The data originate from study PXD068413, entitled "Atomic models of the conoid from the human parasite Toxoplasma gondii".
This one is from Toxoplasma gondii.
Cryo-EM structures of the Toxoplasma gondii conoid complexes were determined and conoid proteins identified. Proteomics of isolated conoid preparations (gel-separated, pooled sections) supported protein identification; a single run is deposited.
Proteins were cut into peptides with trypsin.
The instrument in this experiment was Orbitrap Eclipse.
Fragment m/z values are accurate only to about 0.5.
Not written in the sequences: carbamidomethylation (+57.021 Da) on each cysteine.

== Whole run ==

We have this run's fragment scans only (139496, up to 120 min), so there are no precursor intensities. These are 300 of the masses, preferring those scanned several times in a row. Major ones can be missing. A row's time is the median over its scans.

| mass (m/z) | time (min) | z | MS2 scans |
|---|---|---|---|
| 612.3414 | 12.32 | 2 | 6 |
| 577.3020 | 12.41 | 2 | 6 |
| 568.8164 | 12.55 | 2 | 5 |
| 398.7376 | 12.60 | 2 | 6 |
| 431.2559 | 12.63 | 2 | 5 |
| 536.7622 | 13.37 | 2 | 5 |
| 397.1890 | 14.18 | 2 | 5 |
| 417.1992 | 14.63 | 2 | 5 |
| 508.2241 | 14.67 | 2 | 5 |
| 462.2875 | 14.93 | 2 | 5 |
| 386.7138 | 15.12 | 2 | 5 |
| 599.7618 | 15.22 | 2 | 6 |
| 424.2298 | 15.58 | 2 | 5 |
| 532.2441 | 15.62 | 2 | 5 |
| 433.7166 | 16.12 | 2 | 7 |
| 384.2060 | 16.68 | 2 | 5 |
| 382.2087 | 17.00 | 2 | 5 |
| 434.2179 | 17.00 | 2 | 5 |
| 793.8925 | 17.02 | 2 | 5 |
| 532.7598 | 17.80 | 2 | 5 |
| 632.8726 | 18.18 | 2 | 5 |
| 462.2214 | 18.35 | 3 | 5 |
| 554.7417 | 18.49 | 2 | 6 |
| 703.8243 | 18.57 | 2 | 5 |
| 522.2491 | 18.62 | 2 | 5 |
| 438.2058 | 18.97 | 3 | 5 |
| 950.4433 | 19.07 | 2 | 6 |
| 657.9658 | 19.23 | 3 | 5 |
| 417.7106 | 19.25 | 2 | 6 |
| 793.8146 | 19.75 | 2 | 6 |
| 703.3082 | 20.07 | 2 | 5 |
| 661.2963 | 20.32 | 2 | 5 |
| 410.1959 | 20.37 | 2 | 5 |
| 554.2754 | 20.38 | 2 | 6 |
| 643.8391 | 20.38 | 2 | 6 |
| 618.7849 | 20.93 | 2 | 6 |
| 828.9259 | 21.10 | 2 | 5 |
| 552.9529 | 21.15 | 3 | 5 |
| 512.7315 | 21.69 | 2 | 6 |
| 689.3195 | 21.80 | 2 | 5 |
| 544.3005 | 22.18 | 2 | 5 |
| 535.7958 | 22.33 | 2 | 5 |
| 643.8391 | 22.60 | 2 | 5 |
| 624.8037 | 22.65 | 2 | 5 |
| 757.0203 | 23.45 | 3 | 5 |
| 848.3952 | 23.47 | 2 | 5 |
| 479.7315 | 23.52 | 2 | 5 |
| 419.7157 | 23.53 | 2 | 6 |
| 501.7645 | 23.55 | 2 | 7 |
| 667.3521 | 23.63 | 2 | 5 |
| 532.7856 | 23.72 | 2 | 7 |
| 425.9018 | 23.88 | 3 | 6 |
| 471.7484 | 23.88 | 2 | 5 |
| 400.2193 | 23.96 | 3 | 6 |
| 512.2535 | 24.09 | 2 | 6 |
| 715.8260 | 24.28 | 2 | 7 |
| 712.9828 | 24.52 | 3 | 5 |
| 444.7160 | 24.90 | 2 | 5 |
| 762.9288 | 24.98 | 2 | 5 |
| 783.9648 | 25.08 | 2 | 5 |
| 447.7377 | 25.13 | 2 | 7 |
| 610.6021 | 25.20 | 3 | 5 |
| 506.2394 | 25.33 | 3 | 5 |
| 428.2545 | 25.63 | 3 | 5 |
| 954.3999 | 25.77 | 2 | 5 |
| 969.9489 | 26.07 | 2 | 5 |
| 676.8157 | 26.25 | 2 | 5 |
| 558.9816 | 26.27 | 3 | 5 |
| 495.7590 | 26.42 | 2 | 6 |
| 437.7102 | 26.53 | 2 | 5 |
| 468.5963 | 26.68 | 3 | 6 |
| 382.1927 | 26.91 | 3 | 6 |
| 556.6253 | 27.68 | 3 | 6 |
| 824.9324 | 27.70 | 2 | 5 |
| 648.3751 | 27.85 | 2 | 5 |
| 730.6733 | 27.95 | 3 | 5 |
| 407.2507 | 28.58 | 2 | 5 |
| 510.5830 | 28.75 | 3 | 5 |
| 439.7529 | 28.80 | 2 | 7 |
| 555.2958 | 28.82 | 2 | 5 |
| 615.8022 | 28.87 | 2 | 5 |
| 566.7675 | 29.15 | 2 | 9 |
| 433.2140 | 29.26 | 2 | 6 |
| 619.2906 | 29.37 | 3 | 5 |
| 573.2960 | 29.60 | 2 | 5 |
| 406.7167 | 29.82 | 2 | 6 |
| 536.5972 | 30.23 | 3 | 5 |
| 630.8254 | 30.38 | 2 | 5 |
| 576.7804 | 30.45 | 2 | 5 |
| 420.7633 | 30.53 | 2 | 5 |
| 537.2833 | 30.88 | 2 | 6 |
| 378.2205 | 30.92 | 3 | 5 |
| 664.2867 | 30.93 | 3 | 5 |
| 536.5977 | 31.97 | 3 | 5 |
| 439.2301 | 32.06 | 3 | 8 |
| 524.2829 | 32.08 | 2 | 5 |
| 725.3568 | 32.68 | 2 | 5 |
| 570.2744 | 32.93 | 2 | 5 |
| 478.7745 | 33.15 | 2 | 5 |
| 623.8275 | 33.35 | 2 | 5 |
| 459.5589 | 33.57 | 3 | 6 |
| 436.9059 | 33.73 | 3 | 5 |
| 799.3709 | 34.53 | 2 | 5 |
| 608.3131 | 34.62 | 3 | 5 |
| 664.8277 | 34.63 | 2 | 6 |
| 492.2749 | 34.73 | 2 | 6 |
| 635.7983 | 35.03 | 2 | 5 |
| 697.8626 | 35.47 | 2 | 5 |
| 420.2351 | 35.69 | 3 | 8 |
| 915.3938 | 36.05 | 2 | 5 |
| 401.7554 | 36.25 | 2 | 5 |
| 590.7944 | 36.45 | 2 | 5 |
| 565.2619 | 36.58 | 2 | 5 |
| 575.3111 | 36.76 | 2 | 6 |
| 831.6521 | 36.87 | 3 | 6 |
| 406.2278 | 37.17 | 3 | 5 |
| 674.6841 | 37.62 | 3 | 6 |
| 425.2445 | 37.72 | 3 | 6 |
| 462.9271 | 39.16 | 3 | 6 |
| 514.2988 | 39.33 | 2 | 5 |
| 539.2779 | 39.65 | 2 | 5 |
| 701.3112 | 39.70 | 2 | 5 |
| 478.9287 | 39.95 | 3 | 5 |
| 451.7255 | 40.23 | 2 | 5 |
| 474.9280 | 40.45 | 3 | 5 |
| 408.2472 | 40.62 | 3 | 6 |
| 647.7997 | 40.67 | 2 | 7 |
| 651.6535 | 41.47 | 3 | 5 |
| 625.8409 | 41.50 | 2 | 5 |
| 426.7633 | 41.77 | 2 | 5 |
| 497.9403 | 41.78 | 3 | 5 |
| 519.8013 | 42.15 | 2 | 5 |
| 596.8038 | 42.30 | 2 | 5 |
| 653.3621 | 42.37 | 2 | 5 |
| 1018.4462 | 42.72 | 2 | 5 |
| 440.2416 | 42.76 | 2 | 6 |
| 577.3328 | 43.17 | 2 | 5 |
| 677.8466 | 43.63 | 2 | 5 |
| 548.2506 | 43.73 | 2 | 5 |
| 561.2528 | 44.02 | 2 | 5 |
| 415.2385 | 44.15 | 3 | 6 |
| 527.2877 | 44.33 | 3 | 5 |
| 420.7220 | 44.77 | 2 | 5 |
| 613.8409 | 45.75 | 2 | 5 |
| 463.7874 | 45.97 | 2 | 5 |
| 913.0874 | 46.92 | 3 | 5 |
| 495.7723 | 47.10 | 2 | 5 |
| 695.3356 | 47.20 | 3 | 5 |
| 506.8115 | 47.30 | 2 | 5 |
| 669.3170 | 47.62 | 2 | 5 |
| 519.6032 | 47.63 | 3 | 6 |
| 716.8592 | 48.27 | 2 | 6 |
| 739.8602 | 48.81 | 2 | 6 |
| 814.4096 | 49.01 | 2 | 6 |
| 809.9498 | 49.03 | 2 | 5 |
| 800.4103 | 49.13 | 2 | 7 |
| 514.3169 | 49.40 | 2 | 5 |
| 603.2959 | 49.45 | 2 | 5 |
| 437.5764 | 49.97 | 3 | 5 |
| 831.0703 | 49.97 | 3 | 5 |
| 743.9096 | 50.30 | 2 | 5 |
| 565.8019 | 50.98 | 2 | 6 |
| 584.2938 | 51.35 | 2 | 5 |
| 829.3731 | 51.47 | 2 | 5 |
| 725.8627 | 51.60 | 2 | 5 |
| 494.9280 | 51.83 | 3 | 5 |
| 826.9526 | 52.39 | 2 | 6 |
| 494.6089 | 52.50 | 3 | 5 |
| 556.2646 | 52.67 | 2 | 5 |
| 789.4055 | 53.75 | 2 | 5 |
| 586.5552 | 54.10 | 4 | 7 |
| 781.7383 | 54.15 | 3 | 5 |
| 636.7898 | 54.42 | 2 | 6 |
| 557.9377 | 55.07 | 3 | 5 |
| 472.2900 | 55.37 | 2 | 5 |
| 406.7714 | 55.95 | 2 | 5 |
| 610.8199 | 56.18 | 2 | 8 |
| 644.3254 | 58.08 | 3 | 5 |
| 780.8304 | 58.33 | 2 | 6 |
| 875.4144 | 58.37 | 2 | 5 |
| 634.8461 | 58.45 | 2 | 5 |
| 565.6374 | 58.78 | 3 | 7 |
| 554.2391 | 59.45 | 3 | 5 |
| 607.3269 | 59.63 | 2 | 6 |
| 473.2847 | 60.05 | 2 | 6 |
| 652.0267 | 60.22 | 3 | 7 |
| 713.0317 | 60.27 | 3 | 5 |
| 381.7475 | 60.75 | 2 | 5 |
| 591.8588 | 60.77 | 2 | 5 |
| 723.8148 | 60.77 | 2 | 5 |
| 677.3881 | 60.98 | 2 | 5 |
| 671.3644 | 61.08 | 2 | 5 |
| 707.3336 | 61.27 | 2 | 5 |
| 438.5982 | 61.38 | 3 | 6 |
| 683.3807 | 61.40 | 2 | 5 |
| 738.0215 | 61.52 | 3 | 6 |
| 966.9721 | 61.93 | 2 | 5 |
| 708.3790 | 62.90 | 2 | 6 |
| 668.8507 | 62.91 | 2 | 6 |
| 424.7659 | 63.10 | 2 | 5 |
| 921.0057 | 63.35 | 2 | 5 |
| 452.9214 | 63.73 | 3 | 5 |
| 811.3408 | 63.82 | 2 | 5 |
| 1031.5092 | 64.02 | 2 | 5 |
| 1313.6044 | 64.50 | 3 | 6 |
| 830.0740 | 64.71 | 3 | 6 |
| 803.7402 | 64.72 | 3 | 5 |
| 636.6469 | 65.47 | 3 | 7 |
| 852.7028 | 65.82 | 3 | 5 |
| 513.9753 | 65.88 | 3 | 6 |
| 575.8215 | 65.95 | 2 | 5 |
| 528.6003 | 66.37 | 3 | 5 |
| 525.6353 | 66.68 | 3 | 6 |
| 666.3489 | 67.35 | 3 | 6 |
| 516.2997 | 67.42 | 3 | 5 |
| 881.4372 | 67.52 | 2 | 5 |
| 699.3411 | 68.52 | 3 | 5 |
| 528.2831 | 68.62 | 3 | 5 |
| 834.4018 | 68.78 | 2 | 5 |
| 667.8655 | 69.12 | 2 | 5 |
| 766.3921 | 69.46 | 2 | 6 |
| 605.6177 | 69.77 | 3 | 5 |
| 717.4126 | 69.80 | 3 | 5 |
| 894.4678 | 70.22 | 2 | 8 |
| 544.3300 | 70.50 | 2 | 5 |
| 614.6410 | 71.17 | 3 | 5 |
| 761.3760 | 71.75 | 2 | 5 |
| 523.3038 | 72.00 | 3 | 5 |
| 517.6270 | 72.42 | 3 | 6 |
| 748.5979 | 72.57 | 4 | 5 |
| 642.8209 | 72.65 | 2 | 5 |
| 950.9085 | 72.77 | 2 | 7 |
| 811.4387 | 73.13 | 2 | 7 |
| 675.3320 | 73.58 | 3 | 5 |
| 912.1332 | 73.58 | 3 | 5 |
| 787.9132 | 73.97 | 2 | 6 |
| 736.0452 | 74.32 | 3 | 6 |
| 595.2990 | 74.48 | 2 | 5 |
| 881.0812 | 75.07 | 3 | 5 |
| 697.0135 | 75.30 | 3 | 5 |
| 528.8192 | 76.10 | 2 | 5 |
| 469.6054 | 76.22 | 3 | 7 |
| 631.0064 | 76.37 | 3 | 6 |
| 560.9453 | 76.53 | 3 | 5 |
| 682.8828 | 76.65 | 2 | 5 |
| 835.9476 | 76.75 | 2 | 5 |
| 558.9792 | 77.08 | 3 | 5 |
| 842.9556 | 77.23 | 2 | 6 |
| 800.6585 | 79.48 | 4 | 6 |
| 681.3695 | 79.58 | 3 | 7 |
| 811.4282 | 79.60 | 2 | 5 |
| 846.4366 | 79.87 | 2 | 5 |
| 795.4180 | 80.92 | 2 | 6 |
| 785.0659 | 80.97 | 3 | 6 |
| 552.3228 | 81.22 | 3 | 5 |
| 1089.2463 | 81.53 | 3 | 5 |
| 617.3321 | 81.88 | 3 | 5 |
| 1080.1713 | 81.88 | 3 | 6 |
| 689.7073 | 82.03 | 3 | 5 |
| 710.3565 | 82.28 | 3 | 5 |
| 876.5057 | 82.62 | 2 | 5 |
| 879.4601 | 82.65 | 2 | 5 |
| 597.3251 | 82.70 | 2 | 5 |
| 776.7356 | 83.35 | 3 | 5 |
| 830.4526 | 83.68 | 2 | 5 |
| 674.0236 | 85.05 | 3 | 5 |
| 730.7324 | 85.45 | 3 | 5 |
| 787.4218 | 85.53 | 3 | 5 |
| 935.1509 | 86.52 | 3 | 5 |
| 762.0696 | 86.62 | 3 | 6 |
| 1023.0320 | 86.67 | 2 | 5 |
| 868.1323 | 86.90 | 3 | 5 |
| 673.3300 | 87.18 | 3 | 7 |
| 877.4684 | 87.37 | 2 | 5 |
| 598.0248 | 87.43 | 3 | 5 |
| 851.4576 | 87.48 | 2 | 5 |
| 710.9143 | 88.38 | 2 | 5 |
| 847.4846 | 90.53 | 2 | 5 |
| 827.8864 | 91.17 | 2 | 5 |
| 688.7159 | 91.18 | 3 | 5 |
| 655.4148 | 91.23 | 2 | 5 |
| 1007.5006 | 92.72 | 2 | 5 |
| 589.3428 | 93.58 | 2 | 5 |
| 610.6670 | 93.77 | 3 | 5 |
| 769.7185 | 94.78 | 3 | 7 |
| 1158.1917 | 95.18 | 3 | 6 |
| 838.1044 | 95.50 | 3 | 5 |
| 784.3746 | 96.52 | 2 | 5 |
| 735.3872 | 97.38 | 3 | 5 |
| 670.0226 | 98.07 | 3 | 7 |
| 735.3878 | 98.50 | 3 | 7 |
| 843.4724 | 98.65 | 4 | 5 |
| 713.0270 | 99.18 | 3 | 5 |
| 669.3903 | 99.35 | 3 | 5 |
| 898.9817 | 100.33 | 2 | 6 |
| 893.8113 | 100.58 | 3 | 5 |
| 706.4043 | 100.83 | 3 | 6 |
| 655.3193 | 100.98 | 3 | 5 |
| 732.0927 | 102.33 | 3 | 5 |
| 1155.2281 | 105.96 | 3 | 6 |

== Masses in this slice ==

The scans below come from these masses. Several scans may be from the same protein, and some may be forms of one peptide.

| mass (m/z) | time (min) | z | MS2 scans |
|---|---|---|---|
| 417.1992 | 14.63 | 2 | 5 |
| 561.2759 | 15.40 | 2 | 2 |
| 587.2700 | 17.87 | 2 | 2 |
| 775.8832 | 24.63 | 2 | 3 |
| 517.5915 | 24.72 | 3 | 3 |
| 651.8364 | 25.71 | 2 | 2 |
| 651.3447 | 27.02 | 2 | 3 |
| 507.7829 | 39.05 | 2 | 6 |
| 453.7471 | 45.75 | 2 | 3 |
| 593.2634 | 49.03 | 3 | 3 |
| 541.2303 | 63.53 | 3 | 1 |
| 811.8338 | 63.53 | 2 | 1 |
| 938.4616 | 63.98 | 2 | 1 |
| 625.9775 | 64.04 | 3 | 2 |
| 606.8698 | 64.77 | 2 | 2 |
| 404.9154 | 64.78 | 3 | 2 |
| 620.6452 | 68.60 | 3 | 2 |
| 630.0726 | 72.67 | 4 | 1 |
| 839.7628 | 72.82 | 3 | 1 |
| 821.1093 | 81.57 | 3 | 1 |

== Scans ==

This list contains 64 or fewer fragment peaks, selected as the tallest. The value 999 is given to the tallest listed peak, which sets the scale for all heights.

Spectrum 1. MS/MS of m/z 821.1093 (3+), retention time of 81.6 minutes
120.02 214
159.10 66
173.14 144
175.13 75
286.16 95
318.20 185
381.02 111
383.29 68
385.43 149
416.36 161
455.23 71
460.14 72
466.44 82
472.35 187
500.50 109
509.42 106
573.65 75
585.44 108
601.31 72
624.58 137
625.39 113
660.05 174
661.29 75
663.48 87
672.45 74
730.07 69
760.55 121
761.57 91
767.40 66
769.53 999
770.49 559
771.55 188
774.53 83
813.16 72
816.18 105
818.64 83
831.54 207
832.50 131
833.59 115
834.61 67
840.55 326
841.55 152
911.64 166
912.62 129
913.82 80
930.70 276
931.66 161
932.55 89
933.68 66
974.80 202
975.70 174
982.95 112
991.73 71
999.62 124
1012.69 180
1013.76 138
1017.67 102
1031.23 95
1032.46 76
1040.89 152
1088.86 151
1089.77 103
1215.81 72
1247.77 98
Identified fragments:
y(1): 175.13
y(4): 472.35
y(5): 601.31
y(6): 672.45
y(7): 769.53
y(7)^2: 385.43
y(8): 840.55
y(9): 911.64
y(10): 1012.69
y(20)^2: 991.73
y(22)^2: 1088.86
b(2): 173.14
b(3): 286.16
b(4): 383.29
b(13): 1215.81
y(21)-H2O^2: 1031.23
a(11): 1017.67
Imm-F: 120.02
y(7) M+1: 770.49
y(8) M+1: 841.55
y(10) M+1: 1013.76
First choice: TALPPPPSANVAVSFTAAPAEPLSR - high
Source protein: Myosin heavy chain, putative (TGME49_258060, A0A125YSN0)

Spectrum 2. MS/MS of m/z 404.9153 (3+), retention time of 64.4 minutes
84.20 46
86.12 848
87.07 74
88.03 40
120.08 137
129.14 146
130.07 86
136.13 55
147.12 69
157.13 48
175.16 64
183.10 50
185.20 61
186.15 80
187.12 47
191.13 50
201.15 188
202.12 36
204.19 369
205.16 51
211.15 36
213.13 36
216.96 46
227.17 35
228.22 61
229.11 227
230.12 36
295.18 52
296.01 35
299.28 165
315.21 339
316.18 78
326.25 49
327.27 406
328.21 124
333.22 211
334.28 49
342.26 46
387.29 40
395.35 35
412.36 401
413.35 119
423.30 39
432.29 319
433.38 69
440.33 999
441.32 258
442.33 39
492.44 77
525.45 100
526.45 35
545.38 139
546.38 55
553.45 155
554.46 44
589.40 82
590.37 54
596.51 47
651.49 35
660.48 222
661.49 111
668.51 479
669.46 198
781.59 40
Identified fragments:
y(1): 147.12
y(2): 204.19
y(3): 333.22
y(4): 432.29
y(5): 545.38
y(6): 660.48
y(7)^2: 387.29
b(2): 228.22
b(3): 327.27
b(4): 440.33
b(5): 553.45
b(6): 668.51
b(7): 781.59
y(2)-H2O: 186.15
y(3)-H2O: 315.21
b(2)-NH3: 211.15
b(4)-NH3: 423.30
a(3): 299.28
a(4): 412.36
a(1) or y(1)-H2O: 129.14
Imm-L/I: 86.12
y(4) M+1: 433.38
b(4) M+1: 441.32
y(5) M+1: 546.38
b(5) M+1: 554.46
y(6) M+1: 661.49
b(6) M+1: 669.46
First choice: RAVLLDLVEGK - high
Source protein: Myosin heavy chain, putative (TGME49_258060, A0A125YSN0)

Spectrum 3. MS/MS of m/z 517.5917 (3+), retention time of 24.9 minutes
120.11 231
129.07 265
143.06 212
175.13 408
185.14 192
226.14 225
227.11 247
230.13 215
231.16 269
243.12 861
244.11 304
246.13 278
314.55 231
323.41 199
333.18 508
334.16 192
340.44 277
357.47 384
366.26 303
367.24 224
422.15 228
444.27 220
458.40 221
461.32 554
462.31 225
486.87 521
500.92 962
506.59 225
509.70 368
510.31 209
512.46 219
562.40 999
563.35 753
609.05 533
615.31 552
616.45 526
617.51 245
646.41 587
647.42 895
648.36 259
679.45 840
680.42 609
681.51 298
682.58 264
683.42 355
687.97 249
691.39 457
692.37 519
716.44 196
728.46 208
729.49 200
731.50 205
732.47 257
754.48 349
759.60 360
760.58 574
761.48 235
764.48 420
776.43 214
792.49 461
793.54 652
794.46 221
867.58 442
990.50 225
Identified fragments:
y(1): 175.13
y(3): 333.18
y(4): 461.32
y(4)^2: 231.16
y(5): 562.40
y(6): 691.39
y(7): 792.49
b(5): 646.41
b(6): 759.60
y(2) or a(2): 246.13
y(4)-NH3 or y(8)-H2O^2: 444.27
y(4) M+1: 462.31
First choice: CLRDTLTETQSAR - high
Source protein: Myosin heavy chain, putative (TGME49_258060, A0A125YSN0)

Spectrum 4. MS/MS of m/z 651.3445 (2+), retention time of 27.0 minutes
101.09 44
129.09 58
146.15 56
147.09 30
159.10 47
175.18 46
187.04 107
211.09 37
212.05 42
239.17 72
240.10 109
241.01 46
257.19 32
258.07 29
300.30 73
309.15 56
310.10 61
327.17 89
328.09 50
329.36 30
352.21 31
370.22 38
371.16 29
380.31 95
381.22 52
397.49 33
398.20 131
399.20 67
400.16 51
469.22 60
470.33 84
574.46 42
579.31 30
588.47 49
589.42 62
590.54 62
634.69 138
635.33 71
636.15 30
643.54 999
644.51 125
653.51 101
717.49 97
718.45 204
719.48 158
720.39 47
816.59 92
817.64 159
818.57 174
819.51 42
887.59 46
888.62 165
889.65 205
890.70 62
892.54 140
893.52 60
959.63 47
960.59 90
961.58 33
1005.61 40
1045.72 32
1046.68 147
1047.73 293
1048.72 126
Identified fragments:
y(1): 175.18
y(5): 588.47
y(6): 717.49
y(7): 816.59
y(8): 887.59
y(10): 1045.72
y(3)-NH3: 370.22
b(2)-H2O: 239.17
b(2)-NH3: 240.10
b(3)-NH3: 327.17
b(4)-NH3: 398.20
b(5)-NH3: 469.22
a(1): 101.09
First choice: QQSAAVENSLVR - fairly high
Source protein: Myosin heavy chain, putative (TGME49_258060, A0A125YSN0)

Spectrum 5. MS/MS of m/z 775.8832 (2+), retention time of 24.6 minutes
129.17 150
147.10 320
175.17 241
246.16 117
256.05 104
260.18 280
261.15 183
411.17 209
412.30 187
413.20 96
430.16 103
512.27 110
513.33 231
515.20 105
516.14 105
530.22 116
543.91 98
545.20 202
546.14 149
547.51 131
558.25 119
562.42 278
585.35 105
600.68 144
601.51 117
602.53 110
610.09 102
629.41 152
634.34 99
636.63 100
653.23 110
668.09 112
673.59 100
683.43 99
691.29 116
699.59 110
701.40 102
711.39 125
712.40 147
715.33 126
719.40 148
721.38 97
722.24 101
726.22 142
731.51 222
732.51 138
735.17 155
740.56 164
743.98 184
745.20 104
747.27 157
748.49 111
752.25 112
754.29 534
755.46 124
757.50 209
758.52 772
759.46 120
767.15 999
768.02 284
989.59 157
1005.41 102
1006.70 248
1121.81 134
Same neutral mass as scan 3, in a different charge state and at about the same time. The peaks in common include scan 3's y(1), y(5) and y(6).
Identified fragments:
y(1): 175.17
y(5): 562.42
y(6): 691.29
y(9): 1006.70
b(4): 545.20
b(8): 989.59
b(5)-NH3: 629.41
a(6): 731.51
y(2) or a(2): 246.16
precursor-H2O^2: 767.15
First choice: CLRDTLTETQSAR - high
Source protein: Myosin heavy chain, putative (TGME49_258060, A0A125YSN0)

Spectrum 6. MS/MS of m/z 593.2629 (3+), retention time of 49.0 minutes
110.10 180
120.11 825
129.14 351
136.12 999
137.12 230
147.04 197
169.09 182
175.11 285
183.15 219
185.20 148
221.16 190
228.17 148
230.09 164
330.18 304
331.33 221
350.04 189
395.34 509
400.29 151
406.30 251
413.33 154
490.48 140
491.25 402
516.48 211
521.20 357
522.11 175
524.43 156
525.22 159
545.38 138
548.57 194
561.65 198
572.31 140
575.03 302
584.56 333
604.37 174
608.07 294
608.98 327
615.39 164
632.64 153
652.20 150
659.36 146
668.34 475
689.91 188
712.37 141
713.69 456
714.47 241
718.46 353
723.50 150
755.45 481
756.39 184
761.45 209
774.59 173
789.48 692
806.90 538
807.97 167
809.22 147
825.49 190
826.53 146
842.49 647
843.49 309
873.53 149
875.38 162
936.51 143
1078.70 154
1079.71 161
Identified fragments:
y(1): 175.11
y(3): 406.30
y(4): 521.20
y(5): 668.34
y(6): 755.45
y(7): 842.49
b(4): 491.25
b(5): 604.37
b(6): 718.46
b(7): 789.48
b(7)^2: 395.34
b(8): 936.51
a(1): 129.14
Imm-F: 120.11
y(6) M+1: 756.39
y(7) M+1: 843.49
First choice: RSSCLNAFSSFDACR - high
Source protein: Myosin heavy chain, putative (TGME49_258060, A0A125YSN0)

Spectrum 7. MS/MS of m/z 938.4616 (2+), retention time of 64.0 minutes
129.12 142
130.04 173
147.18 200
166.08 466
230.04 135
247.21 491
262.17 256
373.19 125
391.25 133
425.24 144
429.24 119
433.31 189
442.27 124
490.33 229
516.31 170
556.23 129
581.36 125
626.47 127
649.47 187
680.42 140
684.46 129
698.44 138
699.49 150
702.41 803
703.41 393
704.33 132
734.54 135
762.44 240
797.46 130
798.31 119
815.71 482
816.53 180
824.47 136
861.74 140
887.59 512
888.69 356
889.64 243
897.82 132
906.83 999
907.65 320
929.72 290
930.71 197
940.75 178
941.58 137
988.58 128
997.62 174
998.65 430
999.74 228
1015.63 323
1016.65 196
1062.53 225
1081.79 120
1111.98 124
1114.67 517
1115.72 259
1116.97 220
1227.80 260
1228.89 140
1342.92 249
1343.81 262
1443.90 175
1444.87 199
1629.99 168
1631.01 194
Identified fragments:
y(1): 147.18
y(2): 262.17
y(3): 391.25
y(4): 490.33
y(6): 702.41
y(8): 887.59
y(9): 1015.63
y(10): 1114.67
y(11): 1227.80
y(12): 1342.92
y(13): 1443.90
y(14): 1629.99
y(14)^2: 815.71
b(2): 247.21
b(3): 433.31
b(5): 649.47
b(6): 762.44
y(1)-H2O: 129.12
y(6)-H2O: 684.46
y(9)-H2O: 997.62
b(4)-H2O: 516.31
a(6) or b(13)-H2O^2: 734.54
precursor-H2O^2: 929.72
y(6) M+1: 703.41
y(8) M+1: 888.69
y(9) M+1: 1016.65
y(10) M+1: 1115.72
y(11) M+1: 1228.89
y(12) M+1: 1343.81
y(14) M+1: 1631.01
First choice: VM(+15.99)WTDLVQGKPDVEDK - high
Source protein: Myosin heavy chain, putative (TGME49_258060, A0A125YSN0)

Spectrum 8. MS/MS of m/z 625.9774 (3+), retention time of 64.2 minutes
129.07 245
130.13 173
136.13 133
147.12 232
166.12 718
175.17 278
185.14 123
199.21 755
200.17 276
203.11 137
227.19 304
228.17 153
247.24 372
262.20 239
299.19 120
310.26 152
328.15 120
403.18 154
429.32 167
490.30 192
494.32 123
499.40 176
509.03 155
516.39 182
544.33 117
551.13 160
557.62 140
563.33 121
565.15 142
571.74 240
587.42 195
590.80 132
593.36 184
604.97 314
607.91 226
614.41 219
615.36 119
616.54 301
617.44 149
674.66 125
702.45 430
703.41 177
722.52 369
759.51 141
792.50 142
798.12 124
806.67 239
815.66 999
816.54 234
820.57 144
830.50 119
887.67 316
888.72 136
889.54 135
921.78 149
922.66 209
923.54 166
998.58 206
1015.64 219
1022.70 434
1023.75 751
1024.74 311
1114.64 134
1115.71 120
The same neutral mass as scan 7, in a different charge state and at about the same time. The peaks in common include that scan's y(1), y(2), y(4), y(6), y(8), y(9), y(10) and y(14)^2.
Identified fragments:
y(1): 147.12
y(2): 262.20
y(4): 490.30
y(6): 702.45
y(7): 830.50
y(8): 887.67
y(9): 1015.64
y(10): 1114.64
y(11)^2: 614.41
y(13)^2: 722.52
y(14)^2: 815.66
y(14)^3: 544.33
y(15)^3: 593.36
b(2): 247.24
y(9)-NH3: 998.58
y(14)-H2O^2: 806.67
b(4)-H2O: 516.39
y(6) M+1: 703.41
y(8) M+1: 888.72
y(10) M+1: 1115.71
First choice: VM(+15.99)WTDLVQGKPDVEDK - high
Source protein: Myosin heavy chain, putative (TGME49_258060, A0A125YSN0)

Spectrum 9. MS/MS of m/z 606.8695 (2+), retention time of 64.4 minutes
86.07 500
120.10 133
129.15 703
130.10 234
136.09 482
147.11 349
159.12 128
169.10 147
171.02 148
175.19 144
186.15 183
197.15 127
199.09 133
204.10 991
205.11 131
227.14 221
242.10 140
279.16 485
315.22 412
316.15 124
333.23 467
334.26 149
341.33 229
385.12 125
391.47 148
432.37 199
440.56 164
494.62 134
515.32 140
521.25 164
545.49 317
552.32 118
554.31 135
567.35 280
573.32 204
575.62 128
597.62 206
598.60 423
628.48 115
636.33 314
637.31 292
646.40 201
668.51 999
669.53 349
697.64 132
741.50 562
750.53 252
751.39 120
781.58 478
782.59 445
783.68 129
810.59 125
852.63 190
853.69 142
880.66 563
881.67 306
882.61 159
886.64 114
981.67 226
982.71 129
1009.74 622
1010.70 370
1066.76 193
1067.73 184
The same neutral mass as scan 2, in a different charge state and at about the same time. Shared peaks include scan 2's b(6), b(7), y(1), y(2), y(3), y(4) and y(5).
Identified fragments:
y(1): 147.11
y(2): 204.10
y(3): 333.23
y(4): 432.37
y(5): 545.49
y(8): 886.64
b(6): 668.51
b(7): 781.58
b(7)^2: 391.47
b(8): 880.66
b(9): 1009.74
b(10): 1066.76
y(2)-H2O: 186.15
y(3)-H2O: 315.22
a(8): 852.63
a(9): 981.67
a(1) or y(1)-H2O: 129.15
Imm-L/I: 86.07
b(6) M+1: 669.53
b(8) M+1: 881.67
b(9) M+1: 1010.70
First choice: RAVLLDLVEGK - high
Source protein: Myosin heavy chain, putative (TGME49_258060, A0A125YSN0)

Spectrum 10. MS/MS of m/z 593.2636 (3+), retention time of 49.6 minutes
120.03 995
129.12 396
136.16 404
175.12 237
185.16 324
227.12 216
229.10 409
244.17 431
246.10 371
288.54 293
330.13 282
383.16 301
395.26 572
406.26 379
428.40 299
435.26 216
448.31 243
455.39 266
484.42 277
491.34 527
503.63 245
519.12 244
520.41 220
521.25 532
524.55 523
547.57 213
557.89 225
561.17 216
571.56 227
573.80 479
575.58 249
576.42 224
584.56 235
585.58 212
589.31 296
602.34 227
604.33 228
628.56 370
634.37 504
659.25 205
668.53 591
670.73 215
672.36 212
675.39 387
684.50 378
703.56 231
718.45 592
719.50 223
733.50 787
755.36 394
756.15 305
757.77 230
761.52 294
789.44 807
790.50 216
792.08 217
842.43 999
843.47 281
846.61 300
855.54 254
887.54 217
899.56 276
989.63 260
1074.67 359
The same precursor as scan 6. The peaks in common include that scan's b(7), b(7)^2, y(1), y(3), y(4), y(5), y(6) and y(7).
Identified fragments:
y(1): 175.12
y(3): 406.26
y(4): 521.25
y(5): 668.53
y(6): 755.36
y(7): 842.43
y(8): 989.63
b(2): 244.17
b(4): 491.34
b(4)^2: 246.10
b(5): 604.33
b(6): 718.45
b(7): 789.44
b(7)^2: 395.26
b(2)-NH3: 227.12
a(1): 129.12
Imm-F: 120.03
b(6) M+1: 719.50
b(7) M+1: 790.50
y(7) M+1: 843.47
First choice: RSSCLNAFSSFDACR - high
Source protein: Myosin heavy chain, putative (TGME49_258060, A0A125YSN0)

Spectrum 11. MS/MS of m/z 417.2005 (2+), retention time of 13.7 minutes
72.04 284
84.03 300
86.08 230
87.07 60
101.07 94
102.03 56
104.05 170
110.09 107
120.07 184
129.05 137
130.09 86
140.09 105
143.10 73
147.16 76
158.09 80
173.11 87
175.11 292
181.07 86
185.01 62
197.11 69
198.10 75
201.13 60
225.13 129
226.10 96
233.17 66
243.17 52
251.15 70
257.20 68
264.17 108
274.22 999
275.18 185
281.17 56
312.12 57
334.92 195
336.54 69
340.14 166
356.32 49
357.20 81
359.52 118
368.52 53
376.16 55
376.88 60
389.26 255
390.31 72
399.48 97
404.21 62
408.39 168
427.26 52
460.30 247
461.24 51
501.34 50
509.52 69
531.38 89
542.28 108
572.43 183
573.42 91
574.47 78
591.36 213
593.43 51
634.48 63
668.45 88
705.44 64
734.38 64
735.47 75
Identified fragments:
y(1): 175.11
y(2): 274.22
y(3): 389.26
y(4): 460.30
y(5): 591.36
y(6): 705.44
b(2): 243.17
y(1)-NH3: 158.09
y(2)-NH3: 257.20
b(2)-H2O: 225.13
b(3)-H2O: 356.32
b(3)-NH3: 357.20
b(4)-H2O: 427.26
b(5)-H2O: 542.28
a(1): 101.07
precursor-H2O^2: 408.39
Imm-V: 72.04
Imm-M: 104.05
y(3) M+1: 390.31
y(4) M+1: 461.24
First choice: QNMADVR - high
Source protein: Myosin heavy chain, putative (TGME49_258060, A0A125YSN0)

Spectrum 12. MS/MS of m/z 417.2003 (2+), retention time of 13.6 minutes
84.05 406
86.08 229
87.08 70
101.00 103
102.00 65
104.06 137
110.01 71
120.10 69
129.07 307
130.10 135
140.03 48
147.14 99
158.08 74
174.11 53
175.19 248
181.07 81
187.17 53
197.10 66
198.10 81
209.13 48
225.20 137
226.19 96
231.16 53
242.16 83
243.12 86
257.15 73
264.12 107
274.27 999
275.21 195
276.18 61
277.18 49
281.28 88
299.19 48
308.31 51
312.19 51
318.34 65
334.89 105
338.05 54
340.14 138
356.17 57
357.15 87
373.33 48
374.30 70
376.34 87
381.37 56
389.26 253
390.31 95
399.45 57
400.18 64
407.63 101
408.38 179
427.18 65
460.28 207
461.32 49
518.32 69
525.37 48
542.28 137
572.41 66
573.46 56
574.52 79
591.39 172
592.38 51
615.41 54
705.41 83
Same precursor as scan 11 and at about the same time. Shared peaks include that scan's b(2), y(1), y(2), y(3), y(4), y(5) and y(6).
Identified fragments:
y(1): 175.19
y(2): 274.27
y(3): 389.26
y(4): 460.28
y(5): 591.39
y(6): 705.41
b(2): 243.12
b(3): 374.30
b(2)-H2O: 225.20
b(3)-H2O: 356.17
b(3)-NH3: 357.15
b(4)-H2O: 427.18
b(5)-H2O: 542.28
precursor-H2O^2: 408.38
Imm-M: 104.06
y(3) M+1: 390.31
y(4) M+1: 461.32
y(5) M+1: 592.38
First choice: QNMADVR - high
Source protein: Myosin heavy chain, putative (TGME49_258060, A0A125YSN0)

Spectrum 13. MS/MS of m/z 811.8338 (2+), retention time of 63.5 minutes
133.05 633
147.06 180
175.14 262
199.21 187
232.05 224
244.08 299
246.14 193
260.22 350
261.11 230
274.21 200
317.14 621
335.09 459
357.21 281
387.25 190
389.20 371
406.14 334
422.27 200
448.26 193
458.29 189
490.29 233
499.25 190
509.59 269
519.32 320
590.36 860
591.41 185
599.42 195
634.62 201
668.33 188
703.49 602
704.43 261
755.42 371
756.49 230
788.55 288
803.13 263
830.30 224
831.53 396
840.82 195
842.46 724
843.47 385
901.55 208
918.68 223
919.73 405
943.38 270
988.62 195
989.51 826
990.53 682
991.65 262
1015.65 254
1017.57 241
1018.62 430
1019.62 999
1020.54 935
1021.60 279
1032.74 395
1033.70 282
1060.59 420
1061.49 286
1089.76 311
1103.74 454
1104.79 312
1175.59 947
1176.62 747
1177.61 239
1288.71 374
Relative to scan 6, this peptide measures about 155.11 Da lighter. The peaks in common include that scan's y(3), y(5), y(6) and y(7).
Identified fragments:
y(3): 406.14
y(5): 668.33
y(6): 755.42
y(7): 842.46
y(8): 989.51
y(9): 1060.59
y(10): 1175.59
y(11): 1288.71
b(4): 448.26
a(2): 147.06
b(2) or y(1): 175.14
b(3)-H2O or y(2)-H2O: 317.14
b(3) or y(2): 335.09
precursor-H2O^2: 803.13
y(6) M+1: 756.49
y(7) M+1: 843.47
y(9) M+1: 1061.49
y(10) M+1: 1176.62
First choice: SSCLN(+0.98)AFSSFDACR - fairly high
Source protein: Myosin heavy chain, putative (TGME49_258060, A0A125YSN0)

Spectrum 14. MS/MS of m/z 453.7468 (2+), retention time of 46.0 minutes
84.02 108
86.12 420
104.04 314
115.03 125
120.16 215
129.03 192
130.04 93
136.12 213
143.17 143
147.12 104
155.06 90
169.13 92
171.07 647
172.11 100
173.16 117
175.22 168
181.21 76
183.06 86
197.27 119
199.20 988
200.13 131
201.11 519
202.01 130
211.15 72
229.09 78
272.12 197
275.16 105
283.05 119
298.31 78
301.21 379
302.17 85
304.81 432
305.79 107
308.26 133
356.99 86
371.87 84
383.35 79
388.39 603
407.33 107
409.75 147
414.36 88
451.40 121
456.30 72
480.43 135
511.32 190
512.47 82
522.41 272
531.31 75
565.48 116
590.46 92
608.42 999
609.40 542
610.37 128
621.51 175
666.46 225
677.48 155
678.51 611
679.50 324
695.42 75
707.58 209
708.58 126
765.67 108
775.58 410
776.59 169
Identified fragments:
y(1): 175.22
y(3): 451.40
y(4): 522.41
y(5): 621.51
y(6): 678.51
y(7): 775.58
y(7)^2: 388.39
b(2): 229.09
b(5): 456.30
b(2)-H2O: 211.15
a(2): 201.11
Imm-L/I: 86.12
Imm-Y: 136.12
y(6) M+1: 679.50
y(7) M+1: 776.59
First choice: MPGVAYLR - fairly high
Source protein: Myosin heavy chain, putative (TGME49_258060, A0A125YSN0)

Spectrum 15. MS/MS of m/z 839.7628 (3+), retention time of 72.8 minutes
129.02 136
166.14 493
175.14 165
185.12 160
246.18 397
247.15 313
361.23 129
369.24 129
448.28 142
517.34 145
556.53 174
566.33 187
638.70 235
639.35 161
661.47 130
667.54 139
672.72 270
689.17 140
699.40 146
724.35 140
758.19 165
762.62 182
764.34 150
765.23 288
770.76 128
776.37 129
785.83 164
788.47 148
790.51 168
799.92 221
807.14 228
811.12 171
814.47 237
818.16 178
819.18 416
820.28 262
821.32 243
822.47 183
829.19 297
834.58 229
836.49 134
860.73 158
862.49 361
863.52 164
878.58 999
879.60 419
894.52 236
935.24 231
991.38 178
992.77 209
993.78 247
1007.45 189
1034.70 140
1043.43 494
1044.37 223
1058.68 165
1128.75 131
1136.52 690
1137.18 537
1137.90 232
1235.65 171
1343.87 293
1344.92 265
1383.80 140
Against scan 8, this peptide measures about 641.36 Da heavier. Moved by the same mass, divided by the ion's charge: that scan's y(1) to 788.47 (y(7) here), y(6) to 1343.87 (y(12) here), y(11)^2 to 935.24 (y(17)^2 here), y(13)^2 to 1043.43 (y(19)^2 here).
Identified fragments:
y(1): 175.14
y(2): 246.18
y(3): 361.23
y(7): 788.47
y(10)^2: 566.33
y(12): 1343.87
y(12)^2: 672.72
y(14)^2: 765.23
y(15)^2: 829.19
y(16)^2: 878.58
y(17)^2: 935.24
y(18)^2: 992.77
y(19)^2: 1043.43
b(20)^3 or y(20)^3: 758.19
b(20)^2 or y(20)^2: 1136.52
y(12) M+1: 1344.92
First choice: VM(+15.99)WTDLVQGKPDVEDKLSVDAR - high
Source protein: Myosin heavy chain, putative (TGME49_258060, A0A125YSN0)

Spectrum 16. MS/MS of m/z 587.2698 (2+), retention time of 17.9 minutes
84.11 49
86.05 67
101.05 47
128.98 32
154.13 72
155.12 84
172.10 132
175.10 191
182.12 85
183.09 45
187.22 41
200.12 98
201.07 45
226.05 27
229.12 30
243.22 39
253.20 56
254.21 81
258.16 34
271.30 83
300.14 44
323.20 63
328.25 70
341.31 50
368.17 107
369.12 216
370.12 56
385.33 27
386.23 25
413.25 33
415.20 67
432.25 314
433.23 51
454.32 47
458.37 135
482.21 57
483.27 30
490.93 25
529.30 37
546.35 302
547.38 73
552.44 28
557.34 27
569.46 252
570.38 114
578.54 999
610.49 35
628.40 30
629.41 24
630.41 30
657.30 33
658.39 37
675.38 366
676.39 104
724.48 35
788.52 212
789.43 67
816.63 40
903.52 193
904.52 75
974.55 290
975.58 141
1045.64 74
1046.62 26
Identified fragments:
y(1): 175.10
y(3): 432.25
y(4): 546.35
y(5): 675.38
y(6): 788.52
y(7): 903.52
y(8): 974.55
y(9): 1045.64
b(2): 200.12
b(3): 271.30
b(6): 628.40
y(3)-NH3: 415.20
y(4)-NH3: 529.30
y(5)-H2O: 657.30
y(5)-NH3: 658.39
b(2)-H2O: 182.12
b(3)-H2O: 253.20
b(3)-NH3: 254.21
b(4)-H2O: 368.17
b(4)-NH3: 369.12
b(6)-H2O: 610.49
b(7)-H2O: 724.48
a(2): 172.10
a(3): 243.22
precursor-H2O^2: 578.54
b(4)-NH3 M+1: 370.12
y(3) M+1: 433.23
y(4) M+1: 547.38
y(5) M+1: 676.39
y(6) M+1: 789.43
y(7) M+1: 904.52
y(8) M+1: 975.58
y(9) M+1: 1046.62
First choice: QAADLENPCR - high
Source protein: Myosin heavy chain, putative (TGME49_258060, A0A125YSN0)

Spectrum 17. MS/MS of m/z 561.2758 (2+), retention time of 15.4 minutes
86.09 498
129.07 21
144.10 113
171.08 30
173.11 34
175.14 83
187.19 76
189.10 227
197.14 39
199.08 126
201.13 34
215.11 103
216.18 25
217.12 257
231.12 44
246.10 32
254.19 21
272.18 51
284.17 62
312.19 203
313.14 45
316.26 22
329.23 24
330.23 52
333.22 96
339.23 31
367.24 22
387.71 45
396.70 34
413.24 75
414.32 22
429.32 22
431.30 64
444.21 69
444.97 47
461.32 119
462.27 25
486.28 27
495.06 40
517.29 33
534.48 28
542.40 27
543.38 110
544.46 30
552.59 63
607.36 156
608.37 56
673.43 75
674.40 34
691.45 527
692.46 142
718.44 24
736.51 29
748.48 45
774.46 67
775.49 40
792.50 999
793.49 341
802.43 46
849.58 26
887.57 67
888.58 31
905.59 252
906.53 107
Against scan 3, this peptide measures about 429.22 Da lighter. Recurring here: scan 3's y(1), y(3), y(4), y(6) and y(7). Shifted by that mass: that scan's b(5) to 217.12 (b(2) here), b(6) to 330.23 (b(3) here).
Identified fragments:
y(1): 175.14
y(3): 333.22
y(4): 461.32
y(6): 691.45
y(7): 792.50
y(8): 905.59
b(2): 217.12
b(3): 330.23
b(4): 431.30
y(3)-NH3: 316.26
y(6)-H2O: 673.43
y(7)-H2O: 774.46
y(8)-H2O: 887.57
b(2)-H2O: 199.08
b(3)-H2O: 312.19
b(4)-H2O: 413.24
b(5)-H2O: 542.40
a(2): 189.10
Imm-L/I: 86.09
b(4)-H2O M+1: 414.32
y(4) M+1: 462.27
y(6) M+1: 692.46
y(7) M+1: 793.49
y(8) M+1: 906.53
First choice: DTLTETQSAR - high
Source protein: Myosin heavy chain, putative (TGME49_258060, A0A125YSN0)

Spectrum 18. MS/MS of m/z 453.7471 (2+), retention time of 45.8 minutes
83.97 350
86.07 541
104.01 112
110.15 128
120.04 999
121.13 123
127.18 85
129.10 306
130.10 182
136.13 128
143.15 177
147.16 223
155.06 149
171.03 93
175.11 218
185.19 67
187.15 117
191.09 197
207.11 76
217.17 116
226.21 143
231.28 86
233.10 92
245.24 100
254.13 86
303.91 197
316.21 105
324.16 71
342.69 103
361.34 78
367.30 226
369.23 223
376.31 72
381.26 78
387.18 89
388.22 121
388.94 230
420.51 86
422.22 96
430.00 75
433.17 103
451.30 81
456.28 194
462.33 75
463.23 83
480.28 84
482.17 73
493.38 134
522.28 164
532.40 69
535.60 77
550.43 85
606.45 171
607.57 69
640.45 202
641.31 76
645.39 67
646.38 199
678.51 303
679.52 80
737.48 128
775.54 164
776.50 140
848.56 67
The same precursor as scan 14 and at about the same time. Shared peaks include that scan's b(5), y(1), y(3), y(4), y(6) and y(7).
Identified fragments:
y(1): 175.11
y(3): 451.30
y(4): 522.28
y(6): 678.51
y(7): 775.54
b(5): 456.28
b(4)-H2O: 367.30
Imm-L/I: 86.07
Imm-Y: 136.13
y(6) M+1: 679.52
First choice: MPGVAYLR - medium
Source protein: Myosin heavy chain, putative (TGME49_258060, A0A125YSN0), if the peptide is right

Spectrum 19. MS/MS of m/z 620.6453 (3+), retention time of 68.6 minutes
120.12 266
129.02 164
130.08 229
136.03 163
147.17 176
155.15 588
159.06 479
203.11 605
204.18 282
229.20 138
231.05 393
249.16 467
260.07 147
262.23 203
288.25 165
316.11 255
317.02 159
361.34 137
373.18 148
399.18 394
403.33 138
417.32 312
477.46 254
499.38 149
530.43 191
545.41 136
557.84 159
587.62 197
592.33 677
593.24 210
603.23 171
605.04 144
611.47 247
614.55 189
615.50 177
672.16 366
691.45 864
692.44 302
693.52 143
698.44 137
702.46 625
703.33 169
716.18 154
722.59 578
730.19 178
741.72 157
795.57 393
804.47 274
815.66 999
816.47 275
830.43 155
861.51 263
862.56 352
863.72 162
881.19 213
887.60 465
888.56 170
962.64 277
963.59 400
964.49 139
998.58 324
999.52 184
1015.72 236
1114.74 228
Relative to scan 7, this peptide measures about 15.99 Da lighter. The peaks in common include scan 7's y(1), y(2), y(6), y(8), y(9), y(10) and y(14)^2. Shifted by that mass: that scan's b(2) to 231.05, b(3) to 417.32.
Identified fragments:
y(1): 147.17
y(2): 262.23
y(6): 702.46
y(7): 830.43
y(8): 887.60
y(9): 1015.72
y(10): 1114.74
y(10)^2: 557.84
y(11)^2: 614.55
y(12)^2: 672.16
y(13)^2: 722.59
y(14)^2: 815.66
y(15)^2: 881.19
b(2): 231.05
b(3): 417.32
y(3)-H2O: 373.18
a(2): 203.11
Imm-W: 159.06
y(6) M+1: 703.33
y(8) M+1: 888.56
First choice: VMWTDLVQGKPDVEDK - high
Source protein: Myosin heavy chain, putative (TGME49_258060, A0A125YSN0)

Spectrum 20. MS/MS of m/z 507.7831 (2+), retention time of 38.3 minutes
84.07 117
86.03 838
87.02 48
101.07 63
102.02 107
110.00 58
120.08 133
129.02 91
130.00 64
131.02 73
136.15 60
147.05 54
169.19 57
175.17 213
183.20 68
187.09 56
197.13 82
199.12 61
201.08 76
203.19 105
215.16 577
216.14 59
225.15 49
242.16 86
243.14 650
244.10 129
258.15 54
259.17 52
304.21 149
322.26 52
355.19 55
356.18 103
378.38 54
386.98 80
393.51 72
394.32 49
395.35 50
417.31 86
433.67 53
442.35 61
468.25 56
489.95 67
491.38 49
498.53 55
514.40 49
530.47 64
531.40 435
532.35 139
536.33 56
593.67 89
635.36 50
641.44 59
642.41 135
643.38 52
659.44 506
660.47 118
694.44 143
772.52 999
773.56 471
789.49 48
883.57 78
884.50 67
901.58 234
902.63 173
Identified fragments:
y(1): 175.17
y(2): 304.21
y(3): 417.31
y(4): 531.40
y(5): 659.44
y(6): 772.52
y(6)^2: 386.98
y(7): 901.58
b(2): 243.14
b(3): 356.18
y(4)-NH3: 514.40
y(5)-H2O: 641.44
y(5)-NH3: 642.41
y(7)-H2O: 883.57
b(2)-H2O: 225.15
b(6)-NH3: 694.44
a(2): 215.16
y(4) M+1: 532.35
y(5)-NH3 M+1: 643.38
y(5) M+1: 660.47
y(6) M+1: 773.56
y(7) M+1: 902.63
First choice: LELQNIER - high
Source protein: Myosin heavy chain, putative (TGME49_258060, A0A125YSN0)

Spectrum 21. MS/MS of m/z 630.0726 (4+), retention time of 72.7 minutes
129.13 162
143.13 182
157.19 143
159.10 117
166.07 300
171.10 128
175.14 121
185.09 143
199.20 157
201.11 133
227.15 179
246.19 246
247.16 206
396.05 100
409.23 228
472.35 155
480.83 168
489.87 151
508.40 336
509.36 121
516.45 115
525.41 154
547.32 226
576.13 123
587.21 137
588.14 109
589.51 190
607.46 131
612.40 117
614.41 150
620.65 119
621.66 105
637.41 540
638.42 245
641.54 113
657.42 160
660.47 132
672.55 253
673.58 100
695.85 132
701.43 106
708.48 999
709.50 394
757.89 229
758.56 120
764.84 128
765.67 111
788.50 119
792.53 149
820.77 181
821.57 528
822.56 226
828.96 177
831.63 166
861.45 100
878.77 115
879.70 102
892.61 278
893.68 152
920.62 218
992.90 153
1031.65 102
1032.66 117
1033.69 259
The same neutral mass as scan 15, at another charge and at about the same time. Shared peaks include scan 15's y(1), y(2), y(7), y(12)^2, y(14)^2, y(15)^2, y(16)^2 and y(18)^2.
Identified fragments:
y(1): 175.14
y(2): 246.19
y(5): 547.32
y(6): 660.47
y(7): 788.50
y(9): 1032.66
y(12)^2: 672.55
y(14)^2: 764.84
y(15)^2: 828.96
y(16)^2: 878.77
y(18)^2: 992.90
b(7): 861.45
y(1)-H2O: 157.19
Imm-W: 159.10
First choice: VM(+15.99)WTDLVQGKPDVEDKLSVDAR - high
Source protein: Myosin heavy chain, putative (TGME49_258060, A0A125YSN0)

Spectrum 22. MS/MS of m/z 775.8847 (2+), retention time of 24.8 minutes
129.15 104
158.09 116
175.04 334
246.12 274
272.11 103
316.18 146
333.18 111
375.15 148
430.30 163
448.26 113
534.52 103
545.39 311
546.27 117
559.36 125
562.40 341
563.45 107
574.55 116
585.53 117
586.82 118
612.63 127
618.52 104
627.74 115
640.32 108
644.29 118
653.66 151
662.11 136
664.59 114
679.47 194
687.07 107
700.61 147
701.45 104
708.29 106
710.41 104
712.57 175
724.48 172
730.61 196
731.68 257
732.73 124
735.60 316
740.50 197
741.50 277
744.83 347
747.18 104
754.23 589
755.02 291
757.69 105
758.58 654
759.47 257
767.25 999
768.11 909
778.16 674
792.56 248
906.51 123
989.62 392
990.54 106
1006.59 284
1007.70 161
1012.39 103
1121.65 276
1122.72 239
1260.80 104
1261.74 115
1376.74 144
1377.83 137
Same neutral mass as scan 3, at another charge and at about the same time. Shared peaks include scan 3's y(1), y(3), y(5) and y(7).
Identified fragments:
y(1): 175.04
y(3): 333.18
y(5): 562.40
y(7): 792.56
y(9): 1006.59
y(10): 1121.65
b(3): 430.30
b(4): 545.39
b(8): 989.62
b(12): 1376.74
y(1)-NH3: 158.09
y(3)-NH3: 316.18
y(11)-NH3: 1260.80
b(6)-H2O: 741.50
a(5): 618.52
y(2) or a(2): 246.12
precursor-H2O^2: 767.25
b(4) M+1: 546.27
y(5) M+1: 563.45
b(8) M+1: 990.54
y(9) M+1: 1007.70
y(10) M+1: 1122.72
b(12) M+1: 1377.83
First choice: CLRDTLTETQSAR - high
Source protein: Myosin heavy chain, putative (TGME49_258060, A0A125YSN0)

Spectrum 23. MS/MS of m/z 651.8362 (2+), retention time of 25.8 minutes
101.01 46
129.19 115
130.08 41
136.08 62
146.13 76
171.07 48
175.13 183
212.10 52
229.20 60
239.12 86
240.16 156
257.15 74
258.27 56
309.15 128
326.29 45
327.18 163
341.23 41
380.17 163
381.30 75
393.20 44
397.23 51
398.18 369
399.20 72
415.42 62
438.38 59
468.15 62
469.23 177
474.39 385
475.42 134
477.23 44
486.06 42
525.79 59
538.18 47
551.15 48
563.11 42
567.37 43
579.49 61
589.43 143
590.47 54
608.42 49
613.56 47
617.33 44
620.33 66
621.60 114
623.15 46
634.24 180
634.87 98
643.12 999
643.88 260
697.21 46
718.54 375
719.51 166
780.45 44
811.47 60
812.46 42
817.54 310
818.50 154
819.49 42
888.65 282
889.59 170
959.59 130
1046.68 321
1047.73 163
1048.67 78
Identified fragments:
y(1): 175.13
y(4): 474.39
y(5): 589.43
y(6): 718.54
y(7): 817.54
y(8): 888.65
y(9): 959.59
y(10): 1046.68
b(4): 415.42
b(2)-H2O: 239.12
b(2)-NH3: 240.16
b(3)-H2O: 326.29
b(3)-NH3: 327.18
b(4)-H2O: 397.23
b(4)-NH3: 398.18
b(5)-NH3: 469.23
b(6)-H2O: 567.37
b(8)-H2O: 811.47
a(2): 229.20
precursor-H2O^2: 643.12
b(4)-NH3 M+1: 399.20
y(4) M+1: 475.42
y(5) M+1: 590.47
y(6) M+1: 719.51
y(7) M+1: 818.50
y(8) M+1: 889.59
y(10) M+1: 1047.73
First choice: QQSAAVEN(+0.98)SLVR - fairly high
Source protein: Myosin heavy chain, putative (TGME49_258060, A0A125YSN0)

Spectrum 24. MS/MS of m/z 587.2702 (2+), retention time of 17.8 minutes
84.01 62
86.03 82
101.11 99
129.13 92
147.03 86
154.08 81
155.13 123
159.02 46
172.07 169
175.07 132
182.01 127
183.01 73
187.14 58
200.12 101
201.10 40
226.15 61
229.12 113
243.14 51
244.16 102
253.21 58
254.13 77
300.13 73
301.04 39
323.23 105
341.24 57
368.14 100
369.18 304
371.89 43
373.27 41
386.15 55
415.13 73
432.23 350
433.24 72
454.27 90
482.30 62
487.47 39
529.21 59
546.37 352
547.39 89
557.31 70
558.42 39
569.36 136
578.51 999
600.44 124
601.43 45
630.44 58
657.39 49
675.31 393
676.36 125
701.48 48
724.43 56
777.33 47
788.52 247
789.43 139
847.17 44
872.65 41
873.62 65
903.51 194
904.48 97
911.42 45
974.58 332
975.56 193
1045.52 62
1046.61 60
The same precursor as scan 16 and at about the same time. Shared peaks include scan 16's y(1), y(3), y(4), y(5), y(6), y(7), y(8) and y(9).
Identified fragments:
y(1): 175.07
y(3): 432.23
y(4): 546.37
y(5): 675.31
y(6): 788.52
y(7): 903.51
y(8): 974.58
y(9): 1045.52
b(2): 200.12
b(4): 386.15
y(4)-NH3: 529.21
y(5)-H2O: 657.39
b(2)-H2O: 182.01
b(3)-H2O: 253.21
b(3)-NH3: 254.13
b(4)-H2O: 368.14
b(4)-NH3: 369.18
b(5)-NH3: 482.30
b(7)-H2O: 724.43
a(1): 101.11
a(2): 172.07
a(3): 243.14
a(6): 600.44
precursor-H2O^2: 578.51
Imm-L/I: 86.03
y(3) M+1: 433.24
y(4) M+1: 547.39
y(5) M+1: 676.36
y(6) M+1: 789.43
y(7) M+1: 904.48
y(8) M+1: 975.56
First choice: QAADLENPCR - high
Source protein: Myosin heavy chain, putative (TGME49_258060, A0A125YSN0)

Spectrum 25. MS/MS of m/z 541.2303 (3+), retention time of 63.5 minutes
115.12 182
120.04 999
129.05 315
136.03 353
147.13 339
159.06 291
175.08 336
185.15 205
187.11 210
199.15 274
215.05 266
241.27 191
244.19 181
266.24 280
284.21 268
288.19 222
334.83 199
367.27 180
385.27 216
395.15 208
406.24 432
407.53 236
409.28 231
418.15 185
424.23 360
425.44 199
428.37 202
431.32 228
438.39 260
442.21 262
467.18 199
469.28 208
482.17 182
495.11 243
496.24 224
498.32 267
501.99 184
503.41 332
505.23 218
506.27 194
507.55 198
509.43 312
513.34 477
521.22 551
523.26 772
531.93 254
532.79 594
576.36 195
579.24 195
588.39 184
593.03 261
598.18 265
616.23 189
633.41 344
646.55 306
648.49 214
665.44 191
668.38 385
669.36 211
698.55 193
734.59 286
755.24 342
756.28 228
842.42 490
Against scan 13, this peptide measures about 0.98 Da lighter. The peaks in common include scan 13's y(3), y(5), y(6) and y(7).
Identified fragments:
y(3): 406.24
y(4): 521.22
y(5): 668.38
y(6): 755.24
y(7): 842.42
y(8)^2: 495.11
b(6): 633.41
b(6)-NH3: 616.23
a(2): 147.13
y(1) or b(2): 175.08
Imm-F: 120.04
y(5) M+1: 669.36
First choice: SSCLNAFSSFDACR - high
Source protein: Myosin heavy chain, putative (TGME49_258060, A0A125YSN0)

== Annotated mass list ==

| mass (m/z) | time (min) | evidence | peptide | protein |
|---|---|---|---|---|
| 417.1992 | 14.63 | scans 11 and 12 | QNMADVR | Myosin heavy chain, putative (A0A125YSN0) |
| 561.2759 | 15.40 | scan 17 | DTLTETQSAR | Myosin heavy chain, putative (A0A125YSN0) |
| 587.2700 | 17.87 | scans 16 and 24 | QAADLENPCR | Myosin heavy chain, putative (A0A125YSN0) |
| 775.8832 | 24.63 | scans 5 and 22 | CLRDTLTETQSAR | Myosin heavy chain, putative (A0A125YSN0) |
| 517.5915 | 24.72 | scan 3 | CLRDTLTETQSAR | Myosin heavy chain, putative (A0A125YSN0) |
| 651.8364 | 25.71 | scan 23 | QQSAAVEN(+0.98)SLVR | Myosin heavy chain, putative (A0A125YSN0) |
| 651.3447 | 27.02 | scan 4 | QQSAAVENSLVR | Myosin heavy chain, putative (A0A125YSN0) |
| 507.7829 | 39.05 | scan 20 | LELQNIER | Myosin heavy chain, putative (A0A125YSN0) |
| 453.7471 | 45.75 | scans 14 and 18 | MPGVAYLR | Myosin heavy chain, putative (A0A125YSN0) |
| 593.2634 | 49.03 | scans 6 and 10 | RSSCLNAFSSFDACR | Myosin heavy chain, putative (A0A125YSN0) |
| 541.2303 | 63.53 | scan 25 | SSCLNAFSSFDACR | Myosin heavy chain, putative (A0A125YSN0) |
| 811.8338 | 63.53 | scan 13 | SSCLN(+0.98)AFSSFDACR | Myosin heavy chain, putative (A0A125YSN0) |
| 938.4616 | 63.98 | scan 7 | VM(+15.99)WTDLVQGKPDVEDK | Myosin heavy chain, putative (A0A125YSN0) |
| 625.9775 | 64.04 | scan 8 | VM(+15.99)WTDLVQGKPDVEDK | Myosin heavy chain, putative (A0A125YSN0) |
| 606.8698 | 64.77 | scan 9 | RAVLLDLVEGK | Myosin heavy chain, putative (A0A125YSN0) |
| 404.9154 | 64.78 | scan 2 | RAVLLDLVEGK | Myosin heavy chain, putative (A0A125YSN0) |
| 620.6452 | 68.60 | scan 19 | VMWTDLVQGKPDVEDK | Myosin heavy chain, putative (A0A125YSN0) |
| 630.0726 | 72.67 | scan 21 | VM(+15.99)WTDLVQGKPDVEDKLSVDAR | Myosin heavy chain, putative (A0A125YSN0) |
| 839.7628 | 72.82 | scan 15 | VM(+15.99)WTDLVQGKPDVEDKLSVDAR | Myosin heavy chain, putative (A0A125YSN0) |
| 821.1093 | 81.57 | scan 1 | TALPPPPSANVAVSFTAAPAEPLSR | Myosin heavy chain, putative (A0A125YSN0) |

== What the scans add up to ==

- Scans 1, 2, 3, 4, 5, 6, 7, 8, 9, 10, 11, 12, 13, 14, 15, 16, 17, 19, 20, 21, 22, 23, 24 and 25: 13 peptides of Myosin heavy chain, putative (TGME49_258060, A0A125YSN0). These scans cover residues 2-26, 36-43, 87-108, 121-166, 172-190 and 198-208 of its 208 residues. Scan 18 may belong here too.